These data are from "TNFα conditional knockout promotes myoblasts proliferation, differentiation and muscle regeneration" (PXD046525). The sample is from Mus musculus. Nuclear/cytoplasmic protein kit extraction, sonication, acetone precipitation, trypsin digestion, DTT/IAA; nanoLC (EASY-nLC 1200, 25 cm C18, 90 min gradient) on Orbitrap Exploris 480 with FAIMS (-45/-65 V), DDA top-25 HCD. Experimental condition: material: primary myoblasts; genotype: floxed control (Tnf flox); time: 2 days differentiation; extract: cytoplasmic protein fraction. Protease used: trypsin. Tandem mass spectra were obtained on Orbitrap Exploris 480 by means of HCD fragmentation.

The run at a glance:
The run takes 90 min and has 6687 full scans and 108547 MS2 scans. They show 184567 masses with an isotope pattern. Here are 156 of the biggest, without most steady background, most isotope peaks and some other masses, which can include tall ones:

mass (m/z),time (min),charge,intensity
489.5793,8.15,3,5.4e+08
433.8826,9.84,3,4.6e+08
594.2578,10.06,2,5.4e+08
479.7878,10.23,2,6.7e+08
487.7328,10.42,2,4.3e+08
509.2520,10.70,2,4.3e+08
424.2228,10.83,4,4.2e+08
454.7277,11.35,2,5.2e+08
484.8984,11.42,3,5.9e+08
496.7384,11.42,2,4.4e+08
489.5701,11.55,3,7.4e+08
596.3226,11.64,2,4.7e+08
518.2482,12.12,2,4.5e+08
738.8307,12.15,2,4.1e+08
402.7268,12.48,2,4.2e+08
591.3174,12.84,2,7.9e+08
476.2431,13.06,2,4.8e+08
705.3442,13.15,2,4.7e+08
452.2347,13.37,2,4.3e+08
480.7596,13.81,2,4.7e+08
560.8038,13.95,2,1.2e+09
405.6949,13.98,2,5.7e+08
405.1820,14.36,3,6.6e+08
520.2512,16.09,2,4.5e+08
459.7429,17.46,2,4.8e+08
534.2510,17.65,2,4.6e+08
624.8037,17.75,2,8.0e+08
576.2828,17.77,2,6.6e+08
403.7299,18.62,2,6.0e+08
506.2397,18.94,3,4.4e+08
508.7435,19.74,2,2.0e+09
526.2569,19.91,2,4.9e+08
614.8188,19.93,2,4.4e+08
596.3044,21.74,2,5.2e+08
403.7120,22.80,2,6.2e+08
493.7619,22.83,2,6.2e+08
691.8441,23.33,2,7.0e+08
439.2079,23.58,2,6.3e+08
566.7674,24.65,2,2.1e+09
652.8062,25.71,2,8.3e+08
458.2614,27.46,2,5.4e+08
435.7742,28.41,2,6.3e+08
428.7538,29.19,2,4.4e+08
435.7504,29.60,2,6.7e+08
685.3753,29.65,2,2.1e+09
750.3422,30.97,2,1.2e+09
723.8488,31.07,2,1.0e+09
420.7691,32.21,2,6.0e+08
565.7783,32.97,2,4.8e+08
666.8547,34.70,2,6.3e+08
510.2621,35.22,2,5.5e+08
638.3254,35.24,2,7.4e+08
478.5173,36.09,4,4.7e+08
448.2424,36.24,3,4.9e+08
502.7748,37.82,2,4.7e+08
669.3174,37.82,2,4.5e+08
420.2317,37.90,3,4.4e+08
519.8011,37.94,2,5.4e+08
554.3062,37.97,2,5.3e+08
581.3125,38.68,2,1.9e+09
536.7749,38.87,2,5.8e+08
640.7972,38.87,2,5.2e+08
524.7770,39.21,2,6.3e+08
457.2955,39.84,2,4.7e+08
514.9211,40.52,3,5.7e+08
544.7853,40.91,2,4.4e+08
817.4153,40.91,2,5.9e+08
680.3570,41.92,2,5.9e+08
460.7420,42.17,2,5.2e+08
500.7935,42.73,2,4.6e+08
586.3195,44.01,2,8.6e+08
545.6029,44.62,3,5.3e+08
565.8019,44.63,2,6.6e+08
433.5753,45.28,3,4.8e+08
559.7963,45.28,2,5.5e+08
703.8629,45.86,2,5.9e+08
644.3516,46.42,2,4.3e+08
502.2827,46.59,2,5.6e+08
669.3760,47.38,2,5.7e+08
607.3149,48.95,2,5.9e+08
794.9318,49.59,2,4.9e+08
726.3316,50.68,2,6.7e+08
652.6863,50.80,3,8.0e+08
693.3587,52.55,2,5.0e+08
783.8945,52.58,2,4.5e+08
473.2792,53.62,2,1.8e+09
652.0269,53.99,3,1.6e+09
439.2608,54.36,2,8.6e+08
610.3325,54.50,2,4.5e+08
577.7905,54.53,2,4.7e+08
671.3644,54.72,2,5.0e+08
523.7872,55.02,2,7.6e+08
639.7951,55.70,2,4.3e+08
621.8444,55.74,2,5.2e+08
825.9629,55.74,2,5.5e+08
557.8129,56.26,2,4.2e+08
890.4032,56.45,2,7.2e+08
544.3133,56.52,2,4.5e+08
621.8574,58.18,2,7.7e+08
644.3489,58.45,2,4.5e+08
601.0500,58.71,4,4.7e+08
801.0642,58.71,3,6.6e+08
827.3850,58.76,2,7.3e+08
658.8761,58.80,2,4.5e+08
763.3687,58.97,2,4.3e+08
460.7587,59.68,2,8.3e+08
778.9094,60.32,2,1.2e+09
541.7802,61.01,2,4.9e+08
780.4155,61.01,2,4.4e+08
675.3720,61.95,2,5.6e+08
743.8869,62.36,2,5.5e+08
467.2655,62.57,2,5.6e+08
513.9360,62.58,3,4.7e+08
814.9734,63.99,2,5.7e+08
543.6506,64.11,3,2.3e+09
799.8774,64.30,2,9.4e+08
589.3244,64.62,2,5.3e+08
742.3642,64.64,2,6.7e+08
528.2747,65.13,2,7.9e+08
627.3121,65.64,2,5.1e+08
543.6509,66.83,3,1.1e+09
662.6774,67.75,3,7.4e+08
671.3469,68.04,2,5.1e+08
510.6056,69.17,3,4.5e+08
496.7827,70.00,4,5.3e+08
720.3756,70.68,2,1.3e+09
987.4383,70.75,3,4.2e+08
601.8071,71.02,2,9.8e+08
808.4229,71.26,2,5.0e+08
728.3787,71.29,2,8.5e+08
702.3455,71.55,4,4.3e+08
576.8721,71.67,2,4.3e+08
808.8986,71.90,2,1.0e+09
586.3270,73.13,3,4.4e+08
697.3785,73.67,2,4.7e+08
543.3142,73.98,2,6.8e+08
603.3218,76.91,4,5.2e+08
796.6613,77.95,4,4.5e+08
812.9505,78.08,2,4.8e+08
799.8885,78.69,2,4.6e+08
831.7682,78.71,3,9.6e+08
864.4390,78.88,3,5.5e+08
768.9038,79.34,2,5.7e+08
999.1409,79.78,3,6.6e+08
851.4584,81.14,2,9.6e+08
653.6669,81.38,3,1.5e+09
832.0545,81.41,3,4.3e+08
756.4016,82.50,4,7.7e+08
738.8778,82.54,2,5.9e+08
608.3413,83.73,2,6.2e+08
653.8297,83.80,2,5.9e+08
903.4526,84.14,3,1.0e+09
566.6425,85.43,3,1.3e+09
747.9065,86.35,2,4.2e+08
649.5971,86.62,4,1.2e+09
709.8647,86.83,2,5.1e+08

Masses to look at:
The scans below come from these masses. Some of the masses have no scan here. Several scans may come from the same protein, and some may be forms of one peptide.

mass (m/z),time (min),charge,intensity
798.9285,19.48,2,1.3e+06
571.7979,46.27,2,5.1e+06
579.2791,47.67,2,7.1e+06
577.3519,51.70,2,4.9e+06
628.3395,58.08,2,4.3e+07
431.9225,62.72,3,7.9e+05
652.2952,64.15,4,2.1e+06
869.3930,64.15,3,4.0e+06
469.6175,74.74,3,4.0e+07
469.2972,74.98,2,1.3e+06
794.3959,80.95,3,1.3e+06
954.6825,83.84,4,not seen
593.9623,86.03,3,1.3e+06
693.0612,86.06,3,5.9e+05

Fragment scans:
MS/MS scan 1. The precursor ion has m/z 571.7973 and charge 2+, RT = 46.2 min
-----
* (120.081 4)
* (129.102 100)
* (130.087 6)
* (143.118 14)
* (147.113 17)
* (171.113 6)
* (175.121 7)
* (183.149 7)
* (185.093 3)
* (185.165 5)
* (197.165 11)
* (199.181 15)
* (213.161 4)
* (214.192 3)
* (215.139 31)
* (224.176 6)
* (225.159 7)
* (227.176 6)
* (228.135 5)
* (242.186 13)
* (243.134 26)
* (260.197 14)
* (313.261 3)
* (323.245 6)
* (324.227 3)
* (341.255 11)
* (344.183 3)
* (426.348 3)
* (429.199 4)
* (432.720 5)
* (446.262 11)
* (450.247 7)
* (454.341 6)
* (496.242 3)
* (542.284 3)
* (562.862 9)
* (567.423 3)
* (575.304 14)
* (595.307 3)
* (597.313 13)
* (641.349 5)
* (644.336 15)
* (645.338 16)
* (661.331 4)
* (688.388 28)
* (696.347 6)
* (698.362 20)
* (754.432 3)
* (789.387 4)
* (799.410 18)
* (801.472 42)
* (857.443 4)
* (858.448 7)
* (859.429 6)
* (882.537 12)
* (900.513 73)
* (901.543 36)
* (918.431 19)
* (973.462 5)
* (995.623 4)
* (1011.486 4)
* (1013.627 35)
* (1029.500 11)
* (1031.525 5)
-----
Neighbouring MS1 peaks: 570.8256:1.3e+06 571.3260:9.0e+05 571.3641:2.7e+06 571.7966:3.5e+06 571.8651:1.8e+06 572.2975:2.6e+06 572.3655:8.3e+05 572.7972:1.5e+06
Proposed peptides:
#1 LETTTFFQR (confidence 0.99)
Source protein: UDP-glucose:glycoprotein glucosyltransferase 1 (Uggt1, Q6P5E4)
Peak identities:
-----
* (120.081 4) [immonium F]
* (129.102 100) [none]
* (130.087 6) [none]
* (143.118 14) [none]
* (147.113 17) [none]
* (171.113 6) [none]
* (175.121 7) [y1]
* (183.149 7) [none]
* (185.093 3) [none]
* (185.165 5) [none]
* (197.165 11) [none]
* (199.181 15) [none]
* (213.161 4) [none]
* (214.192 3) [none]
* (215.139 31) [a2]
* (224.176 6) [none]
* (225.159 7) [none]
* (227.176 6) [none]
* (228.135 5) [none]
* (242.186 13) [none]
* (243.134 26) [b2]
* (260.197 14) [none]
* (313.261 3) [none]
* (323.245 6) [none]
* (324.227 3) [none]
* (341.255 11) [none]
* (344.183 3) [b3]
* (426.348 3) [none]
* (429.199 4) [none]
* (432.720 5) [none]
* (446.262 11) [none]
* (450.247 7) [y3]
* (454.341 6) [none]
* (496.242 3) [none]
* (542.284 3) [none]
* (562.862 9) [none]
* (567.423 3) [none]
* (575.304 14) [none]
* (595.307 3) [none]
* (597.313 13) [y4]
* (641.349 5) [none]
* (644.336 15) [none]
* (645.338 16) [none]
* (661.331 4) [none]
* (688.388 28) [none]
* (696.347 6) [none]
* (698.362 20) [y5]
* (754.432 3) [none]
* (789.387 4) [none]
* (799.410 18) [y6]
* (801.472 42) [none]
* (857.443 4) [none]
* (858.448 7) [none]
* (859.429 6) [none]
* (882.537 12) [none]
* (900.513 73) [none]
* (901.543 36) [none]
* (918.431 19) [none]
* (973.462 5) [none]
* (995.623 4) [none]
* (1011.486 4) [y8-H2O]
* (1013.627 35) [none]
* (1029.500 11) [y8]
* (1031.525 5) [none]
-----

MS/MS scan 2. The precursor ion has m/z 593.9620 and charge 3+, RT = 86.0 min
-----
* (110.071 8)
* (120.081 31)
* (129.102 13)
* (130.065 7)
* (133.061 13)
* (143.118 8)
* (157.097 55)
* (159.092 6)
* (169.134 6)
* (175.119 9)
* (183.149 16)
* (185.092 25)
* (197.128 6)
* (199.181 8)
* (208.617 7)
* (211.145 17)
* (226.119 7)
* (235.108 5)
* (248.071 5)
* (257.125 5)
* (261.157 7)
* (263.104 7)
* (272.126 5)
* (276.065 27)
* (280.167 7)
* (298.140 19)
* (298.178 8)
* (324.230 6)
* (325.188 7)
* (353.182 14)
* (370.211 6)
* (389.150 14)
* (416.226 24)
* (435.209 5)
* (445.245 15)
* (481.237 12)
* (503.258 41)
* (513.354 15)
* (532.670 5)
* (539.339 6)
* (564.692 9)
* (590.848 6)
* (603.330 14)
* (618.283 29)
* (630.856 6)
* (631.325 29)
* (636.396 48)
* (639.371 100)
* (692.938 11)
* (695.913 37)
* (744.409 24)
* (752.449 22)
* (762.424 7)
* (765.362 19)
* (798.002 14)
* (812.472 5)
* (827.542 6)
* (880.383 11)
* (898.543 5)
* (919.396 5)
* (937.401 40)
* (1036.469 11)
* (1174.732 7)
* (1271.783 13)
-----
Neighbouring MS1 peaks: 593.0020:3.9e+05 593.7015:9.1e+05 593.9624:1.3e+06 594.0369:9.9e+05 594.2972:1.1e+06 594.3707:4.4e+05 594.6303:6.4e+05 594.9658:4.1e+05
Proposed peptides:
#1 PVTFWIVGDFDSPSGR (confidence 0.99)
Source protein: UDP-glucose:glycoprotein glucosyltransferase 1 (Uggt1, Q6P5E4)
Peak identities:
-----
* (110.071 8) [none]
* (120.081 31) [immonium F]
* (129.102 13) [none]
* (130.065 7) [none]
* (133.061 13) [none]
* (143.118 8) [none]
* (157.097 55) [none]
* (159.092 6) [immonium W]
* (169.134 6) [a2]
* (175.119 9) [y1]
* (183.149 16) [none]
* (185.092 25) [none]
* (197.128 6) [b2]
* (199.181 8) [none]
* (208.617 7) [y4(2+)]
* (211.145 17) [none]
* (226.119 7) [none]
* (235.108 5) [none]
* (248.071 5) [none]
* (257.125 5) [none]
* (261.157 7) [none]
* (263.104 7) [none]
* (272.126 5) [internal-VGD]
* (276.065 27) [none]
* (280.167 7) [b3-H2O]
* (298.140 19) [none]
* (298.178 8) [b3]
* (324.230 6) [none]
* (325.188 7) [none]
* (353.182 14) [none]
* (370.211 6) [none]
* (389.150 14) [none]
* (416.226 24) [y4]
* (435.209 5) [none]
* (445.245 15) [b4]
* (481.237 12) [none]
* (503.258 41) [y5]
* (513.354 15) [none]
* (532.670 5) [none]
* (539.339 6) [none]
* (564.692 9) [none]
* (590.848 6) [none]
* (603.330 14) [a5]
* (618.283 29) [y6]
* (630.856 6) [none]
* (631.325 29) [b5]
* (636.396 48) [none]
* (639.371 100) [none]
* (692.938 11) [none]
* (695.913 37) [none]
* (744.409 24) [b6]
* (752.449 22) [none]
* (762.424 7) [none]
* (765.362 19) [none]
* (798.002 14) [none]
* (812.472 5) [none]
* (827.542 6) [none]
* (880.383 11) [y8]
* (898.543 5) [none]
* (919.396 5) [y9-H2O]
* (937.401 40) [y9]
* (1036.469 11) [y10]
* (1174.732 7) [none]
* (1271.783 13) [none]
-----

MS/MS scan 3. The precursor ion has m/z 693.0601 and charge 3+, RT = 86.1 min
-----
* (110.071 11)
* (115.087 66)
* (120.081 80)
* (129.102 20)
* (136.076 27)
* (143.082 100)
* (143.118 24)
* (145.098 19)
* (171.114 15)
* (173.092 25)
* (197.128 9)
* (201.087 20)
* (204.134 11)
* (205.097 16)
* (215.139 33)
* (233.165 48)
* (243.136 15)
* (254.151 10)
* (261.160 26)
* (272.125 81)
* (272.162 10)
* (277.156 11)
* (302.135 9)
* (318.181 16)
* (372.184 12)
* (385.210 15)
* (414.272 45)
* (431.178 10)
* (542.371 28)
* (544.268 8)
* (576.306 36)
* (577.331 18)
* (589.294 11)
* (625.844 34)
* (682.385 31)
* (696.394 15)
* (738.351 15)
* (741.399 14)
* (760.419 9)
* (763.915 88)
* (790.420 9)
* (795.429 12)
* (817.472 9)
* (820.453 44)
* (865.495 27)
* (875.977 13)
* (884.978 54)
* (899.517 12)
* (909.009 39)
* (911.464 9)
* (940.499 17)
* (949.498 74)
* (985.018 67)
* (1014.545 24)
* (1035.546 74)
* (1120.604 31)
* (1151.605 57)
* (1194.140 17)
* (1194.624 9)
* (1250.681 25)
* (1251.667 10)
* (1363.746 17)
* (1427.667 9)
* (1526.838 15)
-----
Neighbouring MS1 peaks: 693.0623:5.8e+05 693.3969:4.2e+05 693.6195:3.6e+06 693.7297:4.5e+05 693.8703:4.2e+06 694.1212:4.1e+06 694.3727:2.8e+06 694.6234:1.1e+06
Proposed peptides:
#1 FLSPLQQNLLKFC(cam)LSLR (confidence 0.90)
Source protein: UDP-glucose:glycoprotein glucosyltransferase 1 (Uggt1, Q6P5E4)
Peak identities:
-----
* (110.071 11) [none]
* (115.087 66) [none]
* (120.081 80) [immonium F]
* (129.102 20) [none]
* (136.076 27) [none]
* (143.082 100) [none]
* (143.118 24) [none]
* (145.098 19) [none]
* (171.114 15) [none]
* (173.092 25) [none]
* (197.128 9) [none]
* (201.087 20) [none]
* (204.134 11) [none]
* (205.097 16) [none]
* (215.139 33) [none]
* (233.165 48) [a2]
* (243.136 15) [none]
* (254.151 10) [none]
* (261.160 26) [b2]
* (272.125 81) [none]
* (272.162 10) [none]
* (277.156 11) [none]
* (302.135 9) [none]
* (318.181 16) [none]
* (372.184 12) [none]
* (385.210 15) [none]
* (414.272 45) [none]
* (431.178 10) [none]
* (542.371 28) [none]
* (544.268 8) [none]
* (576.306 36) [none]
* (577.331 18) [y14(3+)]
* (589.294 11) [none]
* (625.844 34) [none]
* (682.385 31) [none]
* (696.394 15) [y11(2+)]
* (738.351 15) [none]
* (741.399 14) [none]
* (760.419 9) [y12(2+)]
* (763.915 88) [none]
* (790.420 9) [none]
* (795.429 12) [y6]
* (817.472 9) [none]
* (820.453 44) [none]
* (865.495 27) [y14(2+)]
* (875.977 13) [none]
* (884.978 54) [none]
* (899.517 12) [none]
* (909.009 39) [y15(2+)]
* (911.464 9) [b8-NH3]
* (940.499 17) [none]
* (949.498 74) [none]
* (985.018 67) [none]
* (1014.545 24) [none]
* (1035.546 74) [none]
* (1120.604 31) [none]
* (1151.605 57) [none]
* (1194.140 17) [none]
* (1194.624 9) [none]
* (1250.681 25) [none]
* (1251.667 10) [none]
* (1363.746 17) [none]
* (1427.667 9) [none]
* (1526.838 15) [none]
-----
Probably co-isolated: AAELFGLTAEEIYLVHDELDKPLGK, charge 4, m/z 693.62; its peaks: b2 143.082, y2 204.134, b3 272.125, b4 385.210, y4 414.272, y5 542.371, y8 899.517, y9 1014.545, y10 1151.605, y11 1250.681

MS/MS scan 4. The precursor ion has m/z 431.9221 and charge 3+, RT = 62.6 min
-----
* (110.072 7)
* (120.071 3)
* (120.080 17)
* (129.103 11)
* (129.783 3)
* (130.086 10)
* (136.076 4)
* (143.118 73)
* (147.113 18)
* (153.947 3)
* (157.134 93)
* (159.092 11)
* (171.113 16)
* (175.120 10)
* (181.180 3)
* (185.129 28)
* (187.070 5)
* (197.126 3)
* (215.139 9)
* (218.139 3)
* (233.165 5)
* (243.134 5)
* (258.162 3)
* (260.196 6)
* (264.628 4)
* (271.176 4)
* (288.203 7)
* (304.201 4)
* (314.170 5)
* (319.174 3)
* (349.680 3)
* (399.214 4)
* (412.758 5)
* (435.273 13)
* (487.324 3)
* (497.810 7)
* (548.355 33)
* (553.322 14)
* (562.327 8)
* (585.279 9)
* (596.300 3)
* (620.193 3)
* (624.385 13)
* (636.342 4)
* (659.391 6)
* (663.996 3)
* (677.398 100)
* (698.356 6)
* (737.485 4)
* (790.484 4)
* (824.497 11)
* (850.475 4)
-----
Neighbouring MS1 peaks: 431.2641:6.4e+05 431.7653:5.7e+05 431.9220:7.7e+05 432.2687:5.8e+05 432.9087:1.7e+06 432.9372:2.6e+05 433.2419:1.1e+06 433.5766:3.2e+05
Proposed peptides:
#1 GIEGLSLHNILK (confidence 0.99)
Source protein: UDP-glucose:glycoprotein glucosyltransferase 1 (Uggt1, Q6P5E4)
Peak identities:
-----
* (110.072 7) [immonium H]
* (120.071 3) [none]
* (120.080 17) [none]
* (129.103 11) [y1-H2O]
* (129.783 3) [none]
* (130.086 10) [y1-NH3]
* (136.076 4) [none]
* (143.118 73) [a2]
* (147.113 18) [y1]
* (153.947 3) [none]
* (157.134 93) [none]
* (159.092 11) [none]
* (171.113 16) [b2]
* (175.120 10) [none]
* (181.180 3) [none]
* (185.129 28) [none]
* (187.070 5) [none]
* (197.126 3) [none]
* (215.139 9) [none]
* (218.139 3) [none]
* (233.165 5) [none]
* (243.134 5) [none]
* (258.162 3) [none]
* (260.196 6) [y2]
* (264.628 4) [none]
* (271.176 4) [none]
* (288.203 7) [none]
* (304.201 4) [none]
* (314.170 5) [none]
* (319.174 3) [none]
* (349.680 3) [none]
* (399.214 4) [none]
* (412.758 5) [y7(2+)]
* (435.273 13) [none]
* (487.324 3) [y4]
* (497.810 7) [y9(2+)]
* (548.355 33) [none]
* (553.322 14) [y10-H2O(2+)]
* (562.327 8) [y10(2+)]
* (585.279 9) [none]
* (596.300 3) [none]
* (620.193 3) [none]
* (624.385 13) [y5]
* (636.342 4) [none]
* (659.391 6) [none]
* (663.996 3) [none]
* (677.398 100) [none]
* (698.356 6) [none]
* (737.485 4) [none]
* (790.484 4) [none]
* (824.497 11) [y7]
* (850.475 4) [none]
-----

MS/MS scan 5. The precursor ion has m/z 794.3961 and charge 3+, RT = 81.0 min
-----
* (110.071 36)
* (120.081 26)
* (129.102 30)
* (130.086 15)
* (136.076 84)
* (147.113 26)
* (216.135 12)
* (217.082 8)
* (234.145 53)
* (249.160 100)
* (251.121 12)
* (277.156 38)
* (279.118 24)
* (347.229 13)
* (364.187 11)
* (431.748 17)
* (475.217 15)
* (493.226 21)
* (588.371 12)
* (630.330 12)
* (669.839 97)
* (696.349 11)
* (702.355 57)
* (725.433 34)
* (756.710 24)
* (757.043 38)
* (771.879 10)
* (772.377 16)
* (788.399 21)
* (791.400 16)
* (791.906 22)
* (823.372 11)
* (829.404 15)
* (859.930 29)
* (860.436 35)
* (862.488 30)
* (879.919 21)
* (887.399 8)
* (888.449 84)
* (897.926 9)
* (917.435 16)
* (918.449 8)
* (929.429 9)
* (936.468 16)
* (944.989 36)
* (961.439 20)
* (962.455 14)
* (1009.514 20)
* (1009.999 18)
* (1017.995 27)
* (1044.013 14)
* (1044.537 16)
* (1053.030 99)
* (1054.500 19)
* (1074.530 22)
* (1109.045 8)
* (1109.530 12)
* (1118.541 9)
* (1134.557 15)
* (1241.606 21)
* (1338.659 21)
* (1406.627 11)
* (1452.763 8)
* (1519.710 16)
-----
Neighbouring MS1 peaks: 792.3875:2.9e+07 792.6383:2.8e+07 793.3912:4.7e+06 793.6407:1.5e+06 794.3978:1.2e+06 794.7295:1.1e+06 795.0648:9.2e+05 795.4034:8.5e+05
Proposed peptides:
#1 LYSEIGHEEFSNIHHQLISK (confidence 0.90)
Source protein: UDP-glucose:glycoprotein glucosyltransferase 1 (Uggt1, Q6P5E4)
Peak identities:
-----
* (110.071 36) [immonium H]
* (120.081 26) [immonium F]
* (129.102 30) [y1-H2O]
* (130.086 15) [y1-NH3]
* (136.076 84) [immonium Y]
* (147.113 26) [y1]
* (216.135 12) [y2-H2O]
* (217.082 8) [internal-SE]
* (234.145 53) [y2]
* (249.160 100) [a2]
* (251.121 12) [none]
* (277.156 38) [b2]
* (279.118 24) [none]
* (347.229 13) [y3]
* (364.187 11) [b3]
* (431.748 17) [y7(2+)]
* (475.217 15) [b4-H2O]
* (493.226 21) [b4]
* (588.371 12) [y5]
* (630.330 12) [none]
* (669.839 97) [none]
* (696.349 11) [none]
* (702.355 57) [y18(3+)]
* (725.433 34) [y6]
* (756.710 24) [y19(3+)]
* (757.043 38) [y19(3+) 13C]
* (771.879 10) [none]
* (772.377 16) [none]
* (788.399 21) [precursor-H2O(3+)]
* (791.400 16) [y13(2+)]
* (791.906 22) [y13(2+) 13C]
* (823.372 11) [none]
* (829.404 15) [none]
* (859.930 29) [y14(2+)]
* (860.436 35) [y14(2+) 13C]
* (862.488 30) [y7]
* (879.919 21) [none]
* (887.399 8) [none]
* (888.449 84) [y15(2+)]
* (897.926 9) [none]
* (917.435 16) [none]
* (918.449 8) [none]
* (929.429 9) [b8]
* (936.468 16) [y16-NH3(2+)]
* (944.989 36) [y16(2+)]
* (961.439 20) [b16(2+)]
* (962.455 14) [none]
* (1009.514 20) [y17(2+)]
* (1009.999 18) [none]
* (1017.995 27) [b17(2+)]
* (1044.013 14) [y18-H2O(2+)]
* (1044.537 16) [none]
* (1053.030 99) [y18(2+)]
* (1054.500 19) [none]
* (1074.530 22) [b18(2+)]
* (1109.045 8) [b19-H2O(2+)]
* (1109.530 12) [b19-NH3(2+)]
* (1118.541 9) [none]
* (1134.557 15) [y19(2+)]
* (1241.606 21) [none]
* (1338.659 21) [none]
* (1406.627 11) [b12]
* (1452.763 8) [y12]
* (1519.710 16) [b13]
-----

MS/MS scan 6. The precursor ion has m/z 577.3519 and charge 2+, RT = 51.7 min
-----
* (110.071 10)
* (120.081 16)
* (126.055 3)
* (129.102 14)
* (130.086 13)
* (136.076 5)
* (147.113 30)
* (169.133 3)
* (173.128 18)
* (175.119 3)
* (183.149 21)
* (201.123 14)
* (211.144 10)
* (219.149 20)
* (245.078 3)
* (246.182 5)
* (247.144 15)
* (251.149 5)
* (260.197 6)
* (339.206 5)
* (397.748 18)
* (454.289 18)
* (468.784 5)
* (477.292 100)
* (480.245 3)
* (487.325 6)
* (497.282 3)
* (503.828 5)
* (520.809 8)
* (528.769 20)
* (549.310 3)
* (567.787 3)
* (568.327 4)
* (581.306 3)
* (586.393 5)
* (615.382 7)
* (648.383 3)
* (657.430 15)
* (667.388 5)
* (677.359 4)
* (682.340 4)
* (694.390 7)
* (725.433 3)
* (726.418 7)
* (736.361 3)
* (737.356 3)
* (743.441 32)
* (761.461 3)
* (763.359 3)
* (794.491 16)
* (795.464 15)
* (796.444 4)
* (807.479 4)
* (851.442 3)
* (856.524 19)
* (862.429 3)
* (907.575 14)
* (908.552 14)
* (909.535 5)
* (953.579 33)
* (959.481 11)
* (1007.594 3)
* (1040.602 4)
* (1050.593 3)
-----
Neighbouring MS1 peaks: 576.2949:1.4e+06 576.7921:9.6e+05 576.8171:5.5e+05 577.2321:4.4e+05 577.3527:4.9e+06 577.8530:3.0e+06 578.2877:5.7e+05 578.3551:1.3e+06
Proposed peptides:
#1 LSPLQQNLLK (confidence 0.99)
Source protein: UDP-glucose:glycoprotein glucosyltransferase 1 (Uggt1, Q6P5E4)
Peak identities:
-----
* (110.071 10) [none]
* (120.081 16) [none]
* (126.055 3) [none]
* (129.102 14) [y1-H2O]
* (130.086 13) [y1-NH3]
* (136.076 5) [none]
* (147.113 30) [y1]
* (169.133 3) [none]
* (173.128 18) [a2]
* (175.119 3) [none]
* (183.149 21) [internal-PL-CO]
* (201.123 14) [b2]
* (211.144 10) [internal-PL]
* (219.149 20) [none]
* (245.078 3) [none]
* (246.182 5) [none]
* (247.144 15) [none]
* (251.149 5) [none]
* (260.197 6) [y2]
* (339.206 5) [none]
* (397.748 18) [none]
* (454.289 18) [none]
* (468.784 5) [y8-NH3(2+)]
* (477.292 100) [y8(2+)]
* (480.245 3) [none]
* (487.325 6) [y4]
* (497.282 3) [none]
* (503.828 5) [none]
* (520.809 8) [y9(2+)]
* (528.769 20) [none]
* (549.310 3) [none]
* (567.787 3) [none]
* (568.327 4) [none]
* (581.306 3) [internal-PLQQN]
* (586.393 5) [none]
* (615.382 7) [y5]
* (648.383 3) [none]
* (657.430 15) [none]
* (667.388 5) [none]
* (677.359 4) [none]
* (682.340 4) [none]
* (694.390 7) [internal-PLQQNL]
* (725.433 3) [none]
* (726.418 7) [y6-NH3]
* (736.361 3) [none]
* (737.356 3) [none]
* (743.441 32) [y6]
* (761.461 3) [none]
* (763.359 3) [none]
* (794.491 16) [none]
* (795.464 15) [none]
* (796.444 4) [none]
* (807.479 4) [none]
* (851.442 3) [none]
* (856.524 19) [y7]
* (862.429 3) [none]
* (907.575 14) [none]
* (908.552 14) [none]
* (909.535 5) [none]
* (953.579 33) [y8]
* (959.481 11) [none]
* (1007.594 3) [b9]
* (1040.602 4) [y9]
* (1050.593 3) [none]
-----

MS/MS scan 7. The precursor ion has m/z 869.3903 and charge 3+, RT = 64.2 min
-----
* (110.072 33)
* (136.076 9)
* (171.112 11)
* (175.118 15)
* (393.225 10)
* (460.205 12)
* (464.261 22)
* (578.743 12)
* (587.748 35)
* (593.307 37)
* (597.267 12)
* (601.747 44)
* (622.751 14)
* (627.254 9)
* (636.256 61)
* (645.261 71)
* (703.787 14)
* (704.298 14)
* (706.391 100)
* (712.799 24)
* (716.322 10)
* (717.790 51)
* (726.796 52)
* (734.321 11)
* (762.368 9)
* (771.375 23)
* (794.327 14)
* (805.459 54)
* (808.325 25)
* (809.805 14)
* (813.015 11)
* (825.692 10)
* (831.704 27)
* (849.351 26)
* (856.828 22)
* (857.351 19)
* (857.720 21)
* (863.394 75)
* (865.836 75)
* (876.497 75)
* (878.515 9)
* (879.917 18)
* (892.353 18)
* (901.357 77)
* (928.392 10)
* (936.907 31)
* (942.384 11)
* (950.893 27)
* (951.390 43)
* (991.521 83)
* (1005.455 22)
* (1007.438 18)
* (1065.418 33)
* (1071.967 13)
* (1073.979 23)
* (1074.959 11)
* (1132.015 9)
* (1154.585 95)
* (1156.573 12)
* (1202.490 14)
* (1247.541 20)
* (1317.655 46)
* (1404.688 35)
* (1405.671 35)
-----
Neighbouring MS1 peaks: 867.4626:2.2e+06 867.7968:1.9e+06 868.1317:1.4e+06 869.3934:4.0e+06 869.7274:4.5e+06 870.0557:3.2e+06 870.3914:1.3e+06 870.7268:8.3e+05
Proposed peptides:
#1 IGSSDHHDTDHSYYDAVLEAAFR (confidence 0.99)
Source protein: UDP-glucose:glycoprotein glucosyltransferase 1 (Uggt1, Q6P5E4)
Peak identities:
-----
* (110.072 33) [immonium H]
* (136.076 9) [immonium Y]
* (171.112 11) [b2]
* (175.118 15) [y1]
* (393.225 10) [y3]
* (460.205 12) [b5]
* (464.261 22) [y4]
* (578.743 12) [none]
* (587.748 35) [none]
* (593.307 37) [y5]
* (597.267 12) [b6]
* (601.747 44) [b11(2+)]
* (622.751 14) [none]
* (627.254 9) [none]
* (636.256 61) [b12-H2O(2+)]
* (645.261 71) [b12(2+)]
* (703.787 14) [none]
* (704.298 14) [none]
* (706.391 100) [y6]
* (712.799 24) [none]
* (716.322 10) [b7-H2O]
* (717.790 51) [b13-H2O(2+)]
* (726.796 52) [b13(2+)]
* (734.321 11) [b7]
* (762.368 9) [y13-H2O(2+)]
* (771.375 23) [y13(2+)]
* (794.327 14) [none]
* (805.459 54) [y7]
* (808.325 25) [b14(2+)]
* (809.805 14) [none]
* (813.015 11) [none]
* (825.692 10) [none]
* (831.704 27) [none]
* (849.351 26) [b8]
* (856.828 22) [b15-H2O(2+)]
* (857.351 19) [none]
* (857.720 21) [none]
* (863.394 75) [precursor-H2O(3+)]
* (865.836 75) [b15(2+)]
* (876.497 75) [y8]
* (878.515 9) [none]
* (879.917 18) [none]
* (892.353 18) [b16-H2O(2+)]
* (901.357 77) [b16(2+)]
* (928.392 10) [none]
* (936.907 31) [none]
* (942.384 11) [none]
* (950.893 27) [b17(2+)]
* (951.390 43) [b17(2+) 13C]
* (991.521 83) [y9]
* (1005.455 22) [y17(2+)]
* (1007.438 18) [b18(2+)]
* (1065.418 33) [b10]
* (1071.967 13) [b19(2+)]
* (1073.979 23) [y18(2+)]
* (1074.959 11) [none]
* (1132.015 9) [none]
* (1154.585 95) [y10]
* (1156.573 12) [none]
* (1202.490 14) [b11]
* (1247.541 20) [none]
* (1317.655 46) [y11]
* (1404.688 35) [y12]
* (1405.671 35) [none]
-----

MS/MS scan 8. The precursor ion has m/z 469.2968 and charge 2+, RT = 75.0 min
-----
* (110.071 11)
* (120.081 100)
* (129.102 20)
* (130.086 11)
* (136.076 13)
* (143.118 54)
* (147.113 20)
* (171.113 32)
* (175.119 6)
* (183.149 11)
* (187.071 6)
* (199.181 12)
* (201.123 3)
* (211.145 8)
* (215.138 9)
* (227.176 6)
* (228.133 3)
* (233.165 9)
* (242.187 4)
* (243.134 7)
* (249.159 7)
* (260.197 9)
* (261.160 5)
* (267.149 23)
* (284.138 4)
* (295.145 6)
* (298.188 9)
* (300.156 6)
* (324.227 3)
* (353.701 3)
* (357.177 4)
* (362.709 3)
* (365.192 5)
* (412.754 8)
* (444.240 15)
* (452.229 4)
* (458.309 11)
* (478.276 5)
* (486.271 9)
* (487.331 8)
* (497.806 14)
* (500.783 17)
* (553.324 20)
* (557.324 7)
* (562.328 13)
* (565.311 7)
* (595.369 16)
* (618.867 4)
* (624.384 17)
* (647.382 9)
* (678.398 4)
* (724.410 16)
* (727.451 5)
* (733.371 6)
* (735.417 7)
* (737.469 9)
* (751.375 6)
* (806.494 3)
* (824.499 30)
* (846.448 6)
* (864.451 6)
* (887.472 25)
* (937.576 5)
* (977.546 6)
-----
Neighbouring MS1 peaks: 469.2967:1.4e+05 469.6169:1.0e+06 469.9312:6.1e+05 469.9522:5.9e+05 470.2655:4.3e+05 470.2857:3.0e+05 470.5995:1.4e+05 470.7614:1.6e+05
Compared with scan 4, the neutral mass is about 356.17 Da lighter. The peaks in common include scan 4's y1, y2, y4, y5, y7 and y7(2+).
Proposed peptides:
#1 LSLHNILK (confidence 0.99)
Source protein: UDP-glucose:glycoprotein glucosyltransferase 1 (Uggt1, Q6P5E4)
Peak identities:
-----
* (110.071 11) [immonium H]
* (120.081 100) [none]
* (129.102 20) [y1-H2O]
* (130.086 11) [y1-NH3]
* (136.076 13) [none]
* (143.118 54) [none]
* (147.113 20) [y1]
* (171.113 32) [none]
* (175.119 6) [none]
* (183.149 11) [none]
* (187.071 6) [none]
* (199.181 12) [none]
* (201.123 3) [b2]
* (211.145 8) [none]
* (215.138 9) [none]
* (227.176 6) [none]
* (228.133 3) [none]
* (233.165 9) [none]
* (242.187 4) [y2-H2O]
* (243.134 7) [none]
* (249.159 7) [none]
* (260.197 9) [y2]
* (261.160 5) [none]
* (267.149 23) [none]
* (284.138 4) [none]
* (295.145 6) [none]
* (298.188 9) [none]
* (300.156 6) [none]
* (324.227 3) [none]
* (353.701 3) [none]
* (357.177 4) [none]
* (362.709 3) [none]
* (365.192 5) [none]
* (412.754 8) [y7(2+)]
* (444.240 15) [none]
* (452.229 4) [none]
* (458.309 11) [none]
* (478.276 5) [none]
* (486.271 9) [none]
* (487.331 8) [y4]
* (497.806 14) [none]
* (500.783 17) [none]
* (553.324 20) [none]
* (557.324 7) [none]
* (562.328 13) [none]
* (565.311 7) [b5]
* (595.369 16) [none]
* (618.867 4) [none]
* (624.384 17) [y5]
* (647.382 9) [none]
* (678.398 4) [b6]
* (724.410 16) [none]
* (727.451 5) [none]
* (733.371 6) [none]
* (735.417 7) [none]
* (737.469 9) [y6]
* (751.375 6) [none]
* (806.494 3) [y7-H2O]
* (824.499 30) [y7]
* (846.448 6) [none]
* (864.451 6) [none]
* (887.472 25) [none]
* (937.576 5) [none]
* (977.546 6) [none]
-----

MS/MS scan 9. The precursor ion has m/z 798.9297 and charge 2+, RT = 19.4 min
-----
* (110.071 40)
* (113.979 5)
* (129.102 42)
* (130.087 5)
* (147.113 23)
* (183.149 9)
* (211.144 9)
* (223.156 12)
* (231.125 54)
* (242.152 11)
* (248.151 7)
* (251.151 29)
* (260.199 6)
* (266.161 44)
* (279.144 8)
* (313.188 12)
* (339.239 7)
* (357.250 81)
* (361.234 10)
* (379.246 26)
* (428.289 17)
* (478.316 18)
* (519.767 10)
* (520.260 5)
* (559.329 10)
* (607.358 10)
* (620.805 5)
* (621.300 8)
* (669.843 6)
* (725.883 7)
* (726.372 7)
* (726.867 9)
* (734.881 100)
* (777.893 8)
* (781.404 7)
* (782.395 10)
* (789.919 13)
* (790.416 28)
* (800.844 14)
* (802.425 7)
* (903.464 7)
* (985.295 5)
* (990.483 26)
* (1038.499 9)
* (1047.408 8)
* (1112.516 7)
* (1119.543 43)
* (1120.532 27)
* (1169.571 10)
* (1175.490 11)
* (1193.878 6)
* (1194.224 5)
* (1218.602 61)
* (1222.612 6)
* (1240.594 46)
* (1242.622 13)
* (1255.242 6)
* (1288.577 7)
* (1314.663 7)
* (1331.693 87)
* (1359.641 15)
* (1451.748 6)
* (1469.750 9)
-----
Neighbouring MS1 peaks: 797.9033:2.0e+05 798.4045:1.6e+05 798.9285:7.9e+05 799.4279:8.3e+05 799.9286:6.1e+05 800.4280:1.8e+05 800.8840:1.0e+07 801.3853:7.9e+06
Proposed peptides:
#1 KHLVESTNEMAPLK (confidence 0.99)
Source protein: UDP-glucose:glycoprotein glucosyltransferase 1 (Uggt1, Q6P5E4)
Peak identities:
-----
* (110.071 40) [immonium H]
* (113.979 5) [none]
* (129.102 42) [y1-H2O]
* (130.087 5) [y1-NH3]
* (147.113 23) [y1]
* (183.149 9) [internal-PL-CO]
* (211.144 9) [internal-PL]
* (223.156 12) [internal-HL-CO]
* (231.125 54) [none]
* (242.152 11) [none]
* (248.151 7) [b2-H2O]
* (251.151 29) [internal-HL]
* (260.199 6) [y2]
* (266.161 44) [b2]
* (279.144 8) [none]
* (313.188 12) [none]
* (339.239 7) [y3-H2O]
* (357.250 81) [y3]
* (361.234 10) [b3-H2O]
* (379.246 26) [b3]
* (428.289 17) [y4]
* (478.316 18) [b4]
* (519.767 10) [b9(2+)]
* (520.260 5) [none]
* (559.329 10) [y5]
* (607.358 10) [b5]
* (620.805 5) [b11(2+)]
* (621.300 8) [none]
* (669.843 6) [none]
* (725.883 7) [b13(2+)]
* (726.372 7) [y13-NH3(2+)]
* (726.867 9) [none]
* (734.881 100) [y13(2+)]
* (777.893 8) [none]
* (781.404 7) [none]
* (782.395 10) [none]
* (789.919 13) [precursor-H2O(2+)]
* (790.416 28) [precursor-NH3(2+)]
* (800.844 14) [none]
* (802.425 7) [y7]
* (903.464 7) [y8]
* (985.295 5) [none]
* (990.483 26) [y9]
* (1038.499 9) [none]
* (1047.408 8) [none]
* (1112.516 7) [none]
* (1119.543 43) [y10]
* (1120.532 27) [none]
* (1169.571 10) [b10]
* (1175.490 11) [none]
* (1193.878 6) [none]
* (1194.224 5) [none]
* (1218.602 61) [y11]
* (1222.612 6) [b11-H2O]
* (1240.594 46) [b11]
* (1242.622 13) [none]
* (1255.242 6) [none]
* (1288.577 7) [none]
* (1314.663 7) [y12-NH3]
* (1331.693 87) [y12]
* (1359.641 15) [none]
* (1451.748 6) [y13-NH3]
* (1469.750 9) [none]
-----

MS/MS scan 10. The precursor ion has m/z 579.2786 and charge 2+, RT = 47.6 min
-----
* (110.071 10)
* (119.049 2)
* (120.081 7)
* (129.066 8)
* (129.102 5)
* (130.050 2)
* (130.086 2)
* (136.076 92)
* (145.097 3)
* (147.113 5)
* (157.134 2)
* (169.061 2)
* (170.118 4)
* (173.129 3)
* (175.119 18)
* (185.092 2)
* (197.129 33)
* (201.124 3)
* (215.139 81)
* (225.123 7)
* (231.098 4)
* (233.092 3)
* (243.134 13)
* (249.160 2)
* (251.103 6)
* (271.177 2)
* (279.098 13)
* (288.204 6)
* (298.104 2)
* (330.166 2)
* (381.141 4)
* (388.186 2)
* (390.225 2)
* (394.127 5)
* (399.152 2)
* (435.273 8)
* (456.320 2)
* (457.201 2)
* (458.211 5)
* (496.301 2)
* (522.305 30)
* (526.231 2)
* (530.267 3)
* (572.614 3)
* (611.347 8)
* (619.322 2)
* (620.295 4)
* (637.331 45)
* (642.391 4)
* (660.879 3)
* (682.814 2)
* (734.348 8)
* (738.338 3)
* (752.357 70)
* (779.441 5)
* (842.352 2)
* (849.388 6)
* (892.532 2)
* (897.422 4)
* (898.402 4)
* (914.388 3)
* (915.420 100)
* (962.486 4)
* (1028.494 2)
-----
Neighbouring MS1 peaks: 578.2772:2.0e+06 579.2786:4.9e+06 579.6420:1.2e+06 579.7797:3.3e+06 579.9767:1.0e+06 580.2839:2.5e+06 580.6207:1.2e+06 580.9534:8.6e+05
Proposed peptides:
#1 EIYDDSFIR (confidence 0.99)
Source protein: UDP-glucose:glycoprotein glucosyltransferase 1 (Uggt1, Q6P5E4)
Peak identities:
-----
* (110.071 10) [none]
* (119.049 2) [none]
* (120.081 7) [immonium F]
* (129.066 8) [none]
* (129.102 5) [none]
* (130.050 2) [none]
* (130.086 2) [none]
* (136.076 92) [immonium Y]
* (145.097 3) [none]
* (147.113 5) [none]
* (157.134 2) [none]
* (169.061 2) [none]
* (170.118 4) [none]
* (173.129 3) [none]
* (175.119 18) [y1]
* (185.092 2) [none]
* (197.129 33) [none]
* (201.124 3) [none]
* (215.139 81) [a2]
* (225.123 7) [b2-H2O]
* (231.098 4) [none]
* (233.092 3) [none]
* (243.134 13) [b2]
* (249.160 2) [none]
* (251.103 6) [internal-YD-CO]
* (271.177 2) [y2-NH3]
* (279.098 13) [internal-YD]
* (288.204 6) [y2]
* (298.104 2) [none]
* (330.166 2) [none]
* (381.141 4) [none]
* (388.186 2) [b3-H2O]
* (390.225 2) [none]
* (394.127 5) [internal-YDD]
* (399.152 2) [none]
* (435.273 8) [y3]
* (456.320 2) [none]
* (457.201 2) [none]
* (458.211 5) [y7(2+)]
* (496.301 2) [none]
* (522.305 30) [y4]
* (526.231 2) [none]
* (530.267 3) [none]
* (572.614 3) [none]
* (611.347 8) [none]
* (619.322 2) [y5-H2O]
* (620.295 4) [none]
* (637.331 45) [y5]
* (642.391 4) [none]
* (660.879 3) [none]
* (682.814 2) [none]
* (734.348 8) [y6-H2O]
* (738.338 3) [none]
* (752.357 70) [y6]
* (779.441 5) [none]
* (842.352 2) [none]
* (849.388 6) [none]
* (892.532 2) [none]
* (897.422 4) [none]
* (898.402 4) [y7-NH3]
* (914.388 3) [none]
* (915.420 100) [y7]
* (962.486 4) [none]
* (1028.494 2) [none]
-----

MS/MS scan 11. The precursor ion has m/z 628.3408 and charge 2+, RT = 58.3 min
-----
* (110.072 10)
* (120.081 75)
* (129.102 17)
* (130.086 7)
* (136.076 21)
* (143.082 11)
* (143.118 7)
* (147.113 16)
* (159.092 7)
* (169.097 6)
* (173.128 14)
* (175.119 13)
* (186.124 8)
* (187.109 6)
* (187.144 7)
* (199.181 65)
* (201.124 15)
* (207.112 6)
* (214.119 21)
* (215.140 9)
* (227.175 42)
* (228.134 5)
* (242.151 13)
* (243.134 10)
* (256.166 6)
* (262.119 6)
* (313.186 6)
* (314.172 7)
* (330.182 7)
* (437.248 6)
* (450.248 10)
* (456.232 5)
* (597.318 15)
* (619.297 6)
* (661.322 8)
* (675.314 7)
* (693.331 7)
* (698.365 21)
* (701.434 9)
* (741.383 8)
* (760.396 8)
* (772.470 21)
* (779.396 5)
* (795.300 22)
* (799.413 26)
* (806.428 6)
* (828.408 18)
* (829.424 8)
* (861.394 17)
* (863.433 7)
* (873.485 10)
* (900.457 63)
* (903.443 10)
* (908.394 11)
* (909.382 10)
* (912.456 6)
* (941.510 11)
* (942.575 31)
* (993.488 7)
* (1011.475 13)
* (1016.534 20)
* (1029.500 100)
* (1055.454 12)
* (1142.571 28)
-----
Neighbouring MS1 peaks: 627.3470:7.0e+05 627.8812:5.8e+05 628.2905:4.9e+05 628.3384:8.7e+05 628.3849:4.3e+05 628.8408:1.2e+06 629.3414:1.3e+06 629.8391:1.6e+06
Compared with scan 1, this peptide measures about 113.09 Da heavier. The peaks in common include that scan's y1, y3, y4, y5, y6 and y8.
Proposed peptides:
#1 ILETTTFFQR (confidence 0.99)
Source protein: UDP-glucose:glycoprotein glucosyltransferase 1 (Uggt1, Q6P5E4)
Peak identities:
-----
* (110.072 10) [none]
* (120.081 75) [immonium F]
* (129.102 17) [none]
* (130.086 7) [none]
* (136.076 21) [none]
* (143.082 11) [none]
* (143.118 7) [none]
* (147.113 16) [none]
* (159.092 7) [none]
* (169.097 6) [none]
* (173.128 14) [none]
* (175.119 13) [y1]
* (186.124 8) [none]
* (187.109 6) [none]
* (187.144 7) [none]
* (199.181 65) [a2]
* (201.124 15) [none]
* (207.112 6) [none]
* (214.119 21) [none]
* (215.140 9) [internal-LE-CO]
* (227.175 42) [b2]
* (228.134 5) [none]
* (242.151 13) [none]
* (243.134 10) [internal-LE]
* (256.166 6) [none]
* (262.119 6) [none]
* (313.186 6) [none]
* (314.172 7) [none]
* (330.182 7) [none]
* (437.248 6) [none]
* (450.248 10) [y3]
* (456.232 5) [none]
* (597.318 15) [y4]
* (619.297 6) [none]
* (661.322 8) [none]
* (675.314 7) [none]
* (693.331 7) [none]
* (698.365 21) [y5]
* (701.434 9) [none]
* (741.383 8) [none]
* (760.396 8) [none]
* (772.470 21) [none]
* (779.396 5) [none]
* (795.300 22) [none]
* (799.413 26) [y6]
* (806.428 6) [b7]
* (828.408 18) [none]
* (829.424 8) [none]
* (861.394 17) [none]
* (863.433 7) [none]
* (873.485 10) [none]
* (900.457 63) [y7]
* (903.443 10) [none]
* (908.394 11) [none]
* (909.382 10) [none]
* (912.456 6) [none]
* (941.510 11) [none]
* (942.575 31) [none]
* (993.488 7) [none]
* (1011.475 13) [y8-H2O]
* (1016.534 20) [none]
* (1029.500 100) [y8]
* (1055.454 12) [none]
* (1142.571 28) [y9]
-----
Probably co-isolated: AAAVGIAQVVISR, charge 2, m/z 627.88; its peaks: b2 143.082, b3 214.119, b4 313.186, y6 701.434, y7 772.470, y9 942.575

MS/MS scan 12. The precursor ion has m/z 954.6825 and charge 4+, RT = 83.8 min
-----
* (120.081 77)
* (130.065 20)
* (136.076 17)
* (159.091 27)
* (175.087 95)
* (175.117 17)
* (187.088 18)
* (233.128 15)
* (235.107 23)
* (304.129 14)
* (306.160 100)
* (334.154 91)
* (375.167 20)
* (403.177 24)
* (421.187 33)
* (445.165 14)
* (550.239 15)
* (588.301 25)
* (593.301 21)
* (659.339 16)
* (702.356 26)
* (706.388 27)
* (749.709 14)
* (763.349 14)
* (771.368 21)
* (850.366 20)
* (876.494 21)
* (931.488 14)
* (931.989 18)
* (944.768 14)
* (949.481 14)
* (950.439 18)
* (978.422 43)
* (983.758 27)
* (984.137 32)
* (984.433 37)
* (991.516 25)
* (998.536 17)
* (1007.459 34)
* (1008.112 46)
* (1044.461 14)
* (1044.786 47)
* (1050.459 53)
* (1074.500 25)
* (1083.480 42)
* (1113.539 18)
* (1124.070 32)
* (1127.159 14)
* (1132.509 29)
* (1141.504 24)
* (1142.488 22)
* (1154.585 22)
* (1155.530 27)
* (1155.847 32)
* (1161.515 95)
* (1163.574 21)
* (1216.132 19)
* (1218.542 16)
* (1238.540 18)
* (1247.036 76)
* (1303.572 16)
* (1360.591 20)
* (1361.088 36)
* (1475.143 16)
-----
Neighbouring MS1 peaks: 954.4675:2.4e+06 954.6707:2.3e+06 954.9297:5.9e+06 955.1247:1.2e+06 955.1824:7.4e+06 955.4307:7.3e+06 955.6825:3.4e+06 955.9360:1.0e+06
Against scan 7, this peptide measures about 1209.55 Da heavier. Shared peaks include that scan's y1, y5, y6, y8, y9, y10 and y13(2+).
Proposed peptides:
#1 FWSFVEATQNIGSSDHHDTDHSYYDAVLEAAFR (confidence 0.99)
Source protein: UDP-glucose:glycoprotein glucosyltransferase 1 (Uggt1, Q6P5E4)
Peak identities:
-----
* (120.081 77) [immonium F]
* (130.065 20) [none]
* (136.076 17) [immonium Y]
* (159.091 27) [immonium W]
* (175.087 95) [none]
* (175.117 17) [y1]
* (187.088 18) [none]
* (233.128 15) [none]
* (235.107 23) [internal-SF]
* (304.129 14) [none]
* (306.160 100) [a2]
* (334.154 91) [b2]
* (375.167 20) [none]
* (403.177 24) [b3-H2O]
* (421.187 33) [b3]
* (445.165 14) [none]
* (550.239 15) [b4-H2O]
* (588.301 25) [none]
* (593.301 21) [y5]
* (659.339 16) [y11(2+)]
* (702.356 26) [none]
* (706.388 27) [y6]
* (749.709 14) [none]
* (763.349 14) [none]
* (771.368 21) [y13(2+)]
* (850.366 20) [none]
* (876.494 21) [y8]
* (931.488 14) [none]
* (931.989 18) [none]
* (944.768 14) [none]
* (949.481 14) [none]
* (950.439 18) [precursor-NH3(4+)]
* (978.422 43) [none]
* (983.758 27) [y26(3+)]
* (984.137 32) [none]
* (984.433 37) [none]
* (991.516 25) [y9]
* (998.536 17) [none]
* (1007.459 34) [y27(3+)]
* (1008.112 46) [none]
* (1044.461 14) [none]
* (1044.786 47) [none]
* (1050.459 53) [y28(3+)]
* (1074.500 25) [none]
* (1083.480 42) [y29(3+)]
* (1113.539 18) [none]
* (1124.070 32) [none]
* (1127.159 14) [none]
* (1132.509 29) [y30(3+)]
* (1141.504 24) [none]
* (1142.488 22) [none]
* (1154.585 22) [y10]
* (1155.530 27) [none]
* (1155.847 32) [none]
* (1161.515 95) [y31(3+)]
* (1163.574 21) [none]
* (1216.132 19) [none]
* (1218.542 16) [y21(2+)]
* (1238.540 18) [y22-NH3(2+)]
* (1247.036 76) [y22(2+)]
* (1303.572 16) [y23(2+)]
* (1360.591 20) [y24(2+)]
* (1361.088 36) [y24(2+) 13C]
* (1475.143 16) [y26(2+)]
-----

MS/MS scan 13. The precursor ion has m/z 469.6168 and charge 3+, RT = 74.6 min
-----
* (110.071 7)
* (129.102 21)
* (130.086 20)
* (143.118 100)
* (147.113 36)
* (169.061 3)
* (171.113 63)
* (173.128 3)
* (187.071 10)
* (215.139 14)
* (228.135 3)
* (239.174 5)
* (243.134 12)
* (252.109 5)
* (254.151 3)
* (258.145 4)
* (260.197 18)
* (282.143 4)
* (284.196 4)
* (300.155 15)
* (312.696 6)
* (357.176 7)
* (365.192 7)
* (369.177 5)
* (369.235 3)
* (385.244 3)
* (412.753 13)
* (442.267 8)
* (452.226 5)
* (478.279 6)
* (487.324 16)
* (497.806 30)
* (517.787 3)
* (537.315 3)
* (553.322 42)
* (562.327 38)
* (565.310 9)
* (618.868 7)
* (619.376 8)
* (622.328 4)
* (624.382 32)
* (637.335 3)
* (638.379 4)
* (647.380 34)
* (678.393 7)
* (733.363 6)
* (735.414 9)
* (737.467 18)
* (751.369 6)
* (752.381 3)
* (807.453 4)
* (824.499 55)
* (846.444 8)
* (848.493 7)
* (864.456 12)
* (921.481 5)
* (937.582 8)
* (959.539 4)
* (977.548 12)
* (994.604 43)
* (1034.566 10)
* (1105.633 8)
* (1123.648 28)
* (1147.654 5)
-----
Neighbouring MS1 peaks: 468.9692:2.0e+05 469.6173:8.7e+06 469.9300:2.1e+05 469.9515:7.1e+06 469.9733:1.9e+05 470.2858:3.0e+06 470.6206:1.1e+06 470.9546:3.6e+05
Against scan 4, the neutral mass is about 113.08 Da heavier. Recurring here: scan 4's y1, y2, y4, y5, y7, y7(2+), y9(2+) and y10(2+). Shifted by that mass: that scan's b2 to 284.196 (b3 here).
Proposed peptides:
#1 LGIEGLSLHNILK (confidence 0.99)
Source protein: UDP-glucose:glycoprotein glucosyltransferase 1 (Uggt1, Q6P5E4)
Peak identities:
-----
* (110.071 7) [immonium H]
* (129.102 21) [y1-H2O]
* (130.086 20) [y1-NH3]
* (143.118 100) [a2]
* (147.113 36) [y1]
* (169.061 3) [internal-EG-H2O]
* (171.113 63) [b2]
* (173.128 3) [none]
* (187.071 10) [internal-EG]
* (215.139 14) [internal-IE-CO]
* (228.135 3) [internal-NI]
* (239.174 5) [none]
* (243.134 12) [internal-IE]
* (252.109 5) [internal-HN]
* (254.151 3) [none]
* (258.145 4) [internal-GLS]
* (260.197 18) [y2]
* (282.143 4) [internal-GIE-H2O]
* (284.196 4) [b3]
* (300.155 15) [internal-GIE]
* (312.696 6) [y5(2+)]
* (357.176 7) [internal-GIEG]
* (365.192 7) [internal-LHN]
* (369.177 5) [none]
* (369.235 3) [y6(2+)]
* (385.244 3) [none]
* (412.753 13) [y7(2+)]
* (442.267 8) [none]
* (452.226 5) [internal-SLHN]
* (478.279 6) [internal-LHNI]
* (487.324 16) [y4]
* (497.806 30) [y9(2+)]
* (517.787 3) [b10(2+)]
* (537.315 3) [none]
* (553.322 42) [y10-H2O(2+)]
* (562.327 38) [y10(2+)]
* (565.310 9) [none]
* (618.868 7) [y11(2+)]
* (619.376 8) [none]
* (622.328 4) [none]
* (624.382 32) [y5]
* (637.335 3) [none]
* (638.379 4) [y12-H2O(2+)]
* (647.380 34) [y12(2+)]
* (678.393 7) [none]
* (733.363 6) [none]
* (735.414 9) [none]
* (737.467 18) [y6]
* (751.369 6) [none]
* (752.381 3) [none]
* (807.453 4) [none]
* (824.499 55) [y7]
* (846.444 8) [none]
* (848.493 7) [none]
* (864.456 12) [none]
* (921.481 5) [none]
* (937.582 8) [y8]
* (959.539 4) [none]
* (977.548 12) [none]
* (994.604 43) [y9]
* (1034.566 10) [b10]
* (1105.633 8) [y10-H2O]
* (1123.648 28) [y10]
* (1147.654 5) [b11]
-----

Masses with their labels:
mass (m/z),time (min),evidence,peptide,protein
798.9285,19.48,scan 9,KHLVESTNEMAPLK,Uggt1
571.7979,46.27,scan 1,LETTTFFQR,Uggt1
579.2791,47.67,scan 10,EIYDDSFIR,Uggt1
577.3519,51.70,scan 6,LSPLQQNLLK,Uggt1
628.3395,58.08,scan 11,ILETTTFFQR,Uggt1
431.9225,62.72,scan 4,GIEGLSLHNILK,Uggt1
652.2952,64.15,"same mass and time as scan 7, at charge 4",IGSSDHHDTDHSYYDAVLEAAFR,Uggt1
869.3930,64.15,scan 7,IGSSDHHDTDHSYYDAVLEAAFR,Uggt1
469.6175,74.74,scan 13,LGIEGLSLHNILK,Uggt1
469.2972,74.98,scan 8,LSLHNILK,Uggt1
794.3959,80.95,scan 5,LYSEIGHEEFSNIHHQLISK,Uggt1
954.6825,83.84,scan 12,FWSFVEATQNIGSSDHHDTDHSYYDAVLEAAFR,Uggt1
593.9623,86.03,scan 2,PVTFWIVGDFDSPSGR,Uggt1
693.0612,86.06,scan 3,FLSPLQQNLLKFC(cam)LSLR,Uggt1

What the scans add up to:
- Scans 1, 2, 3, 4, 5, 6, 7, 8, 9, 10, 11, 12 and 13: 13 peptides of UDP-glucose:glycoprotein glucosyltransferase 1 (Uggt1, Q6P5E4). These scans cover residues 76-125, 198-217, 306-319, 427-439, 659-668 and 751-775 of its 1551 residues.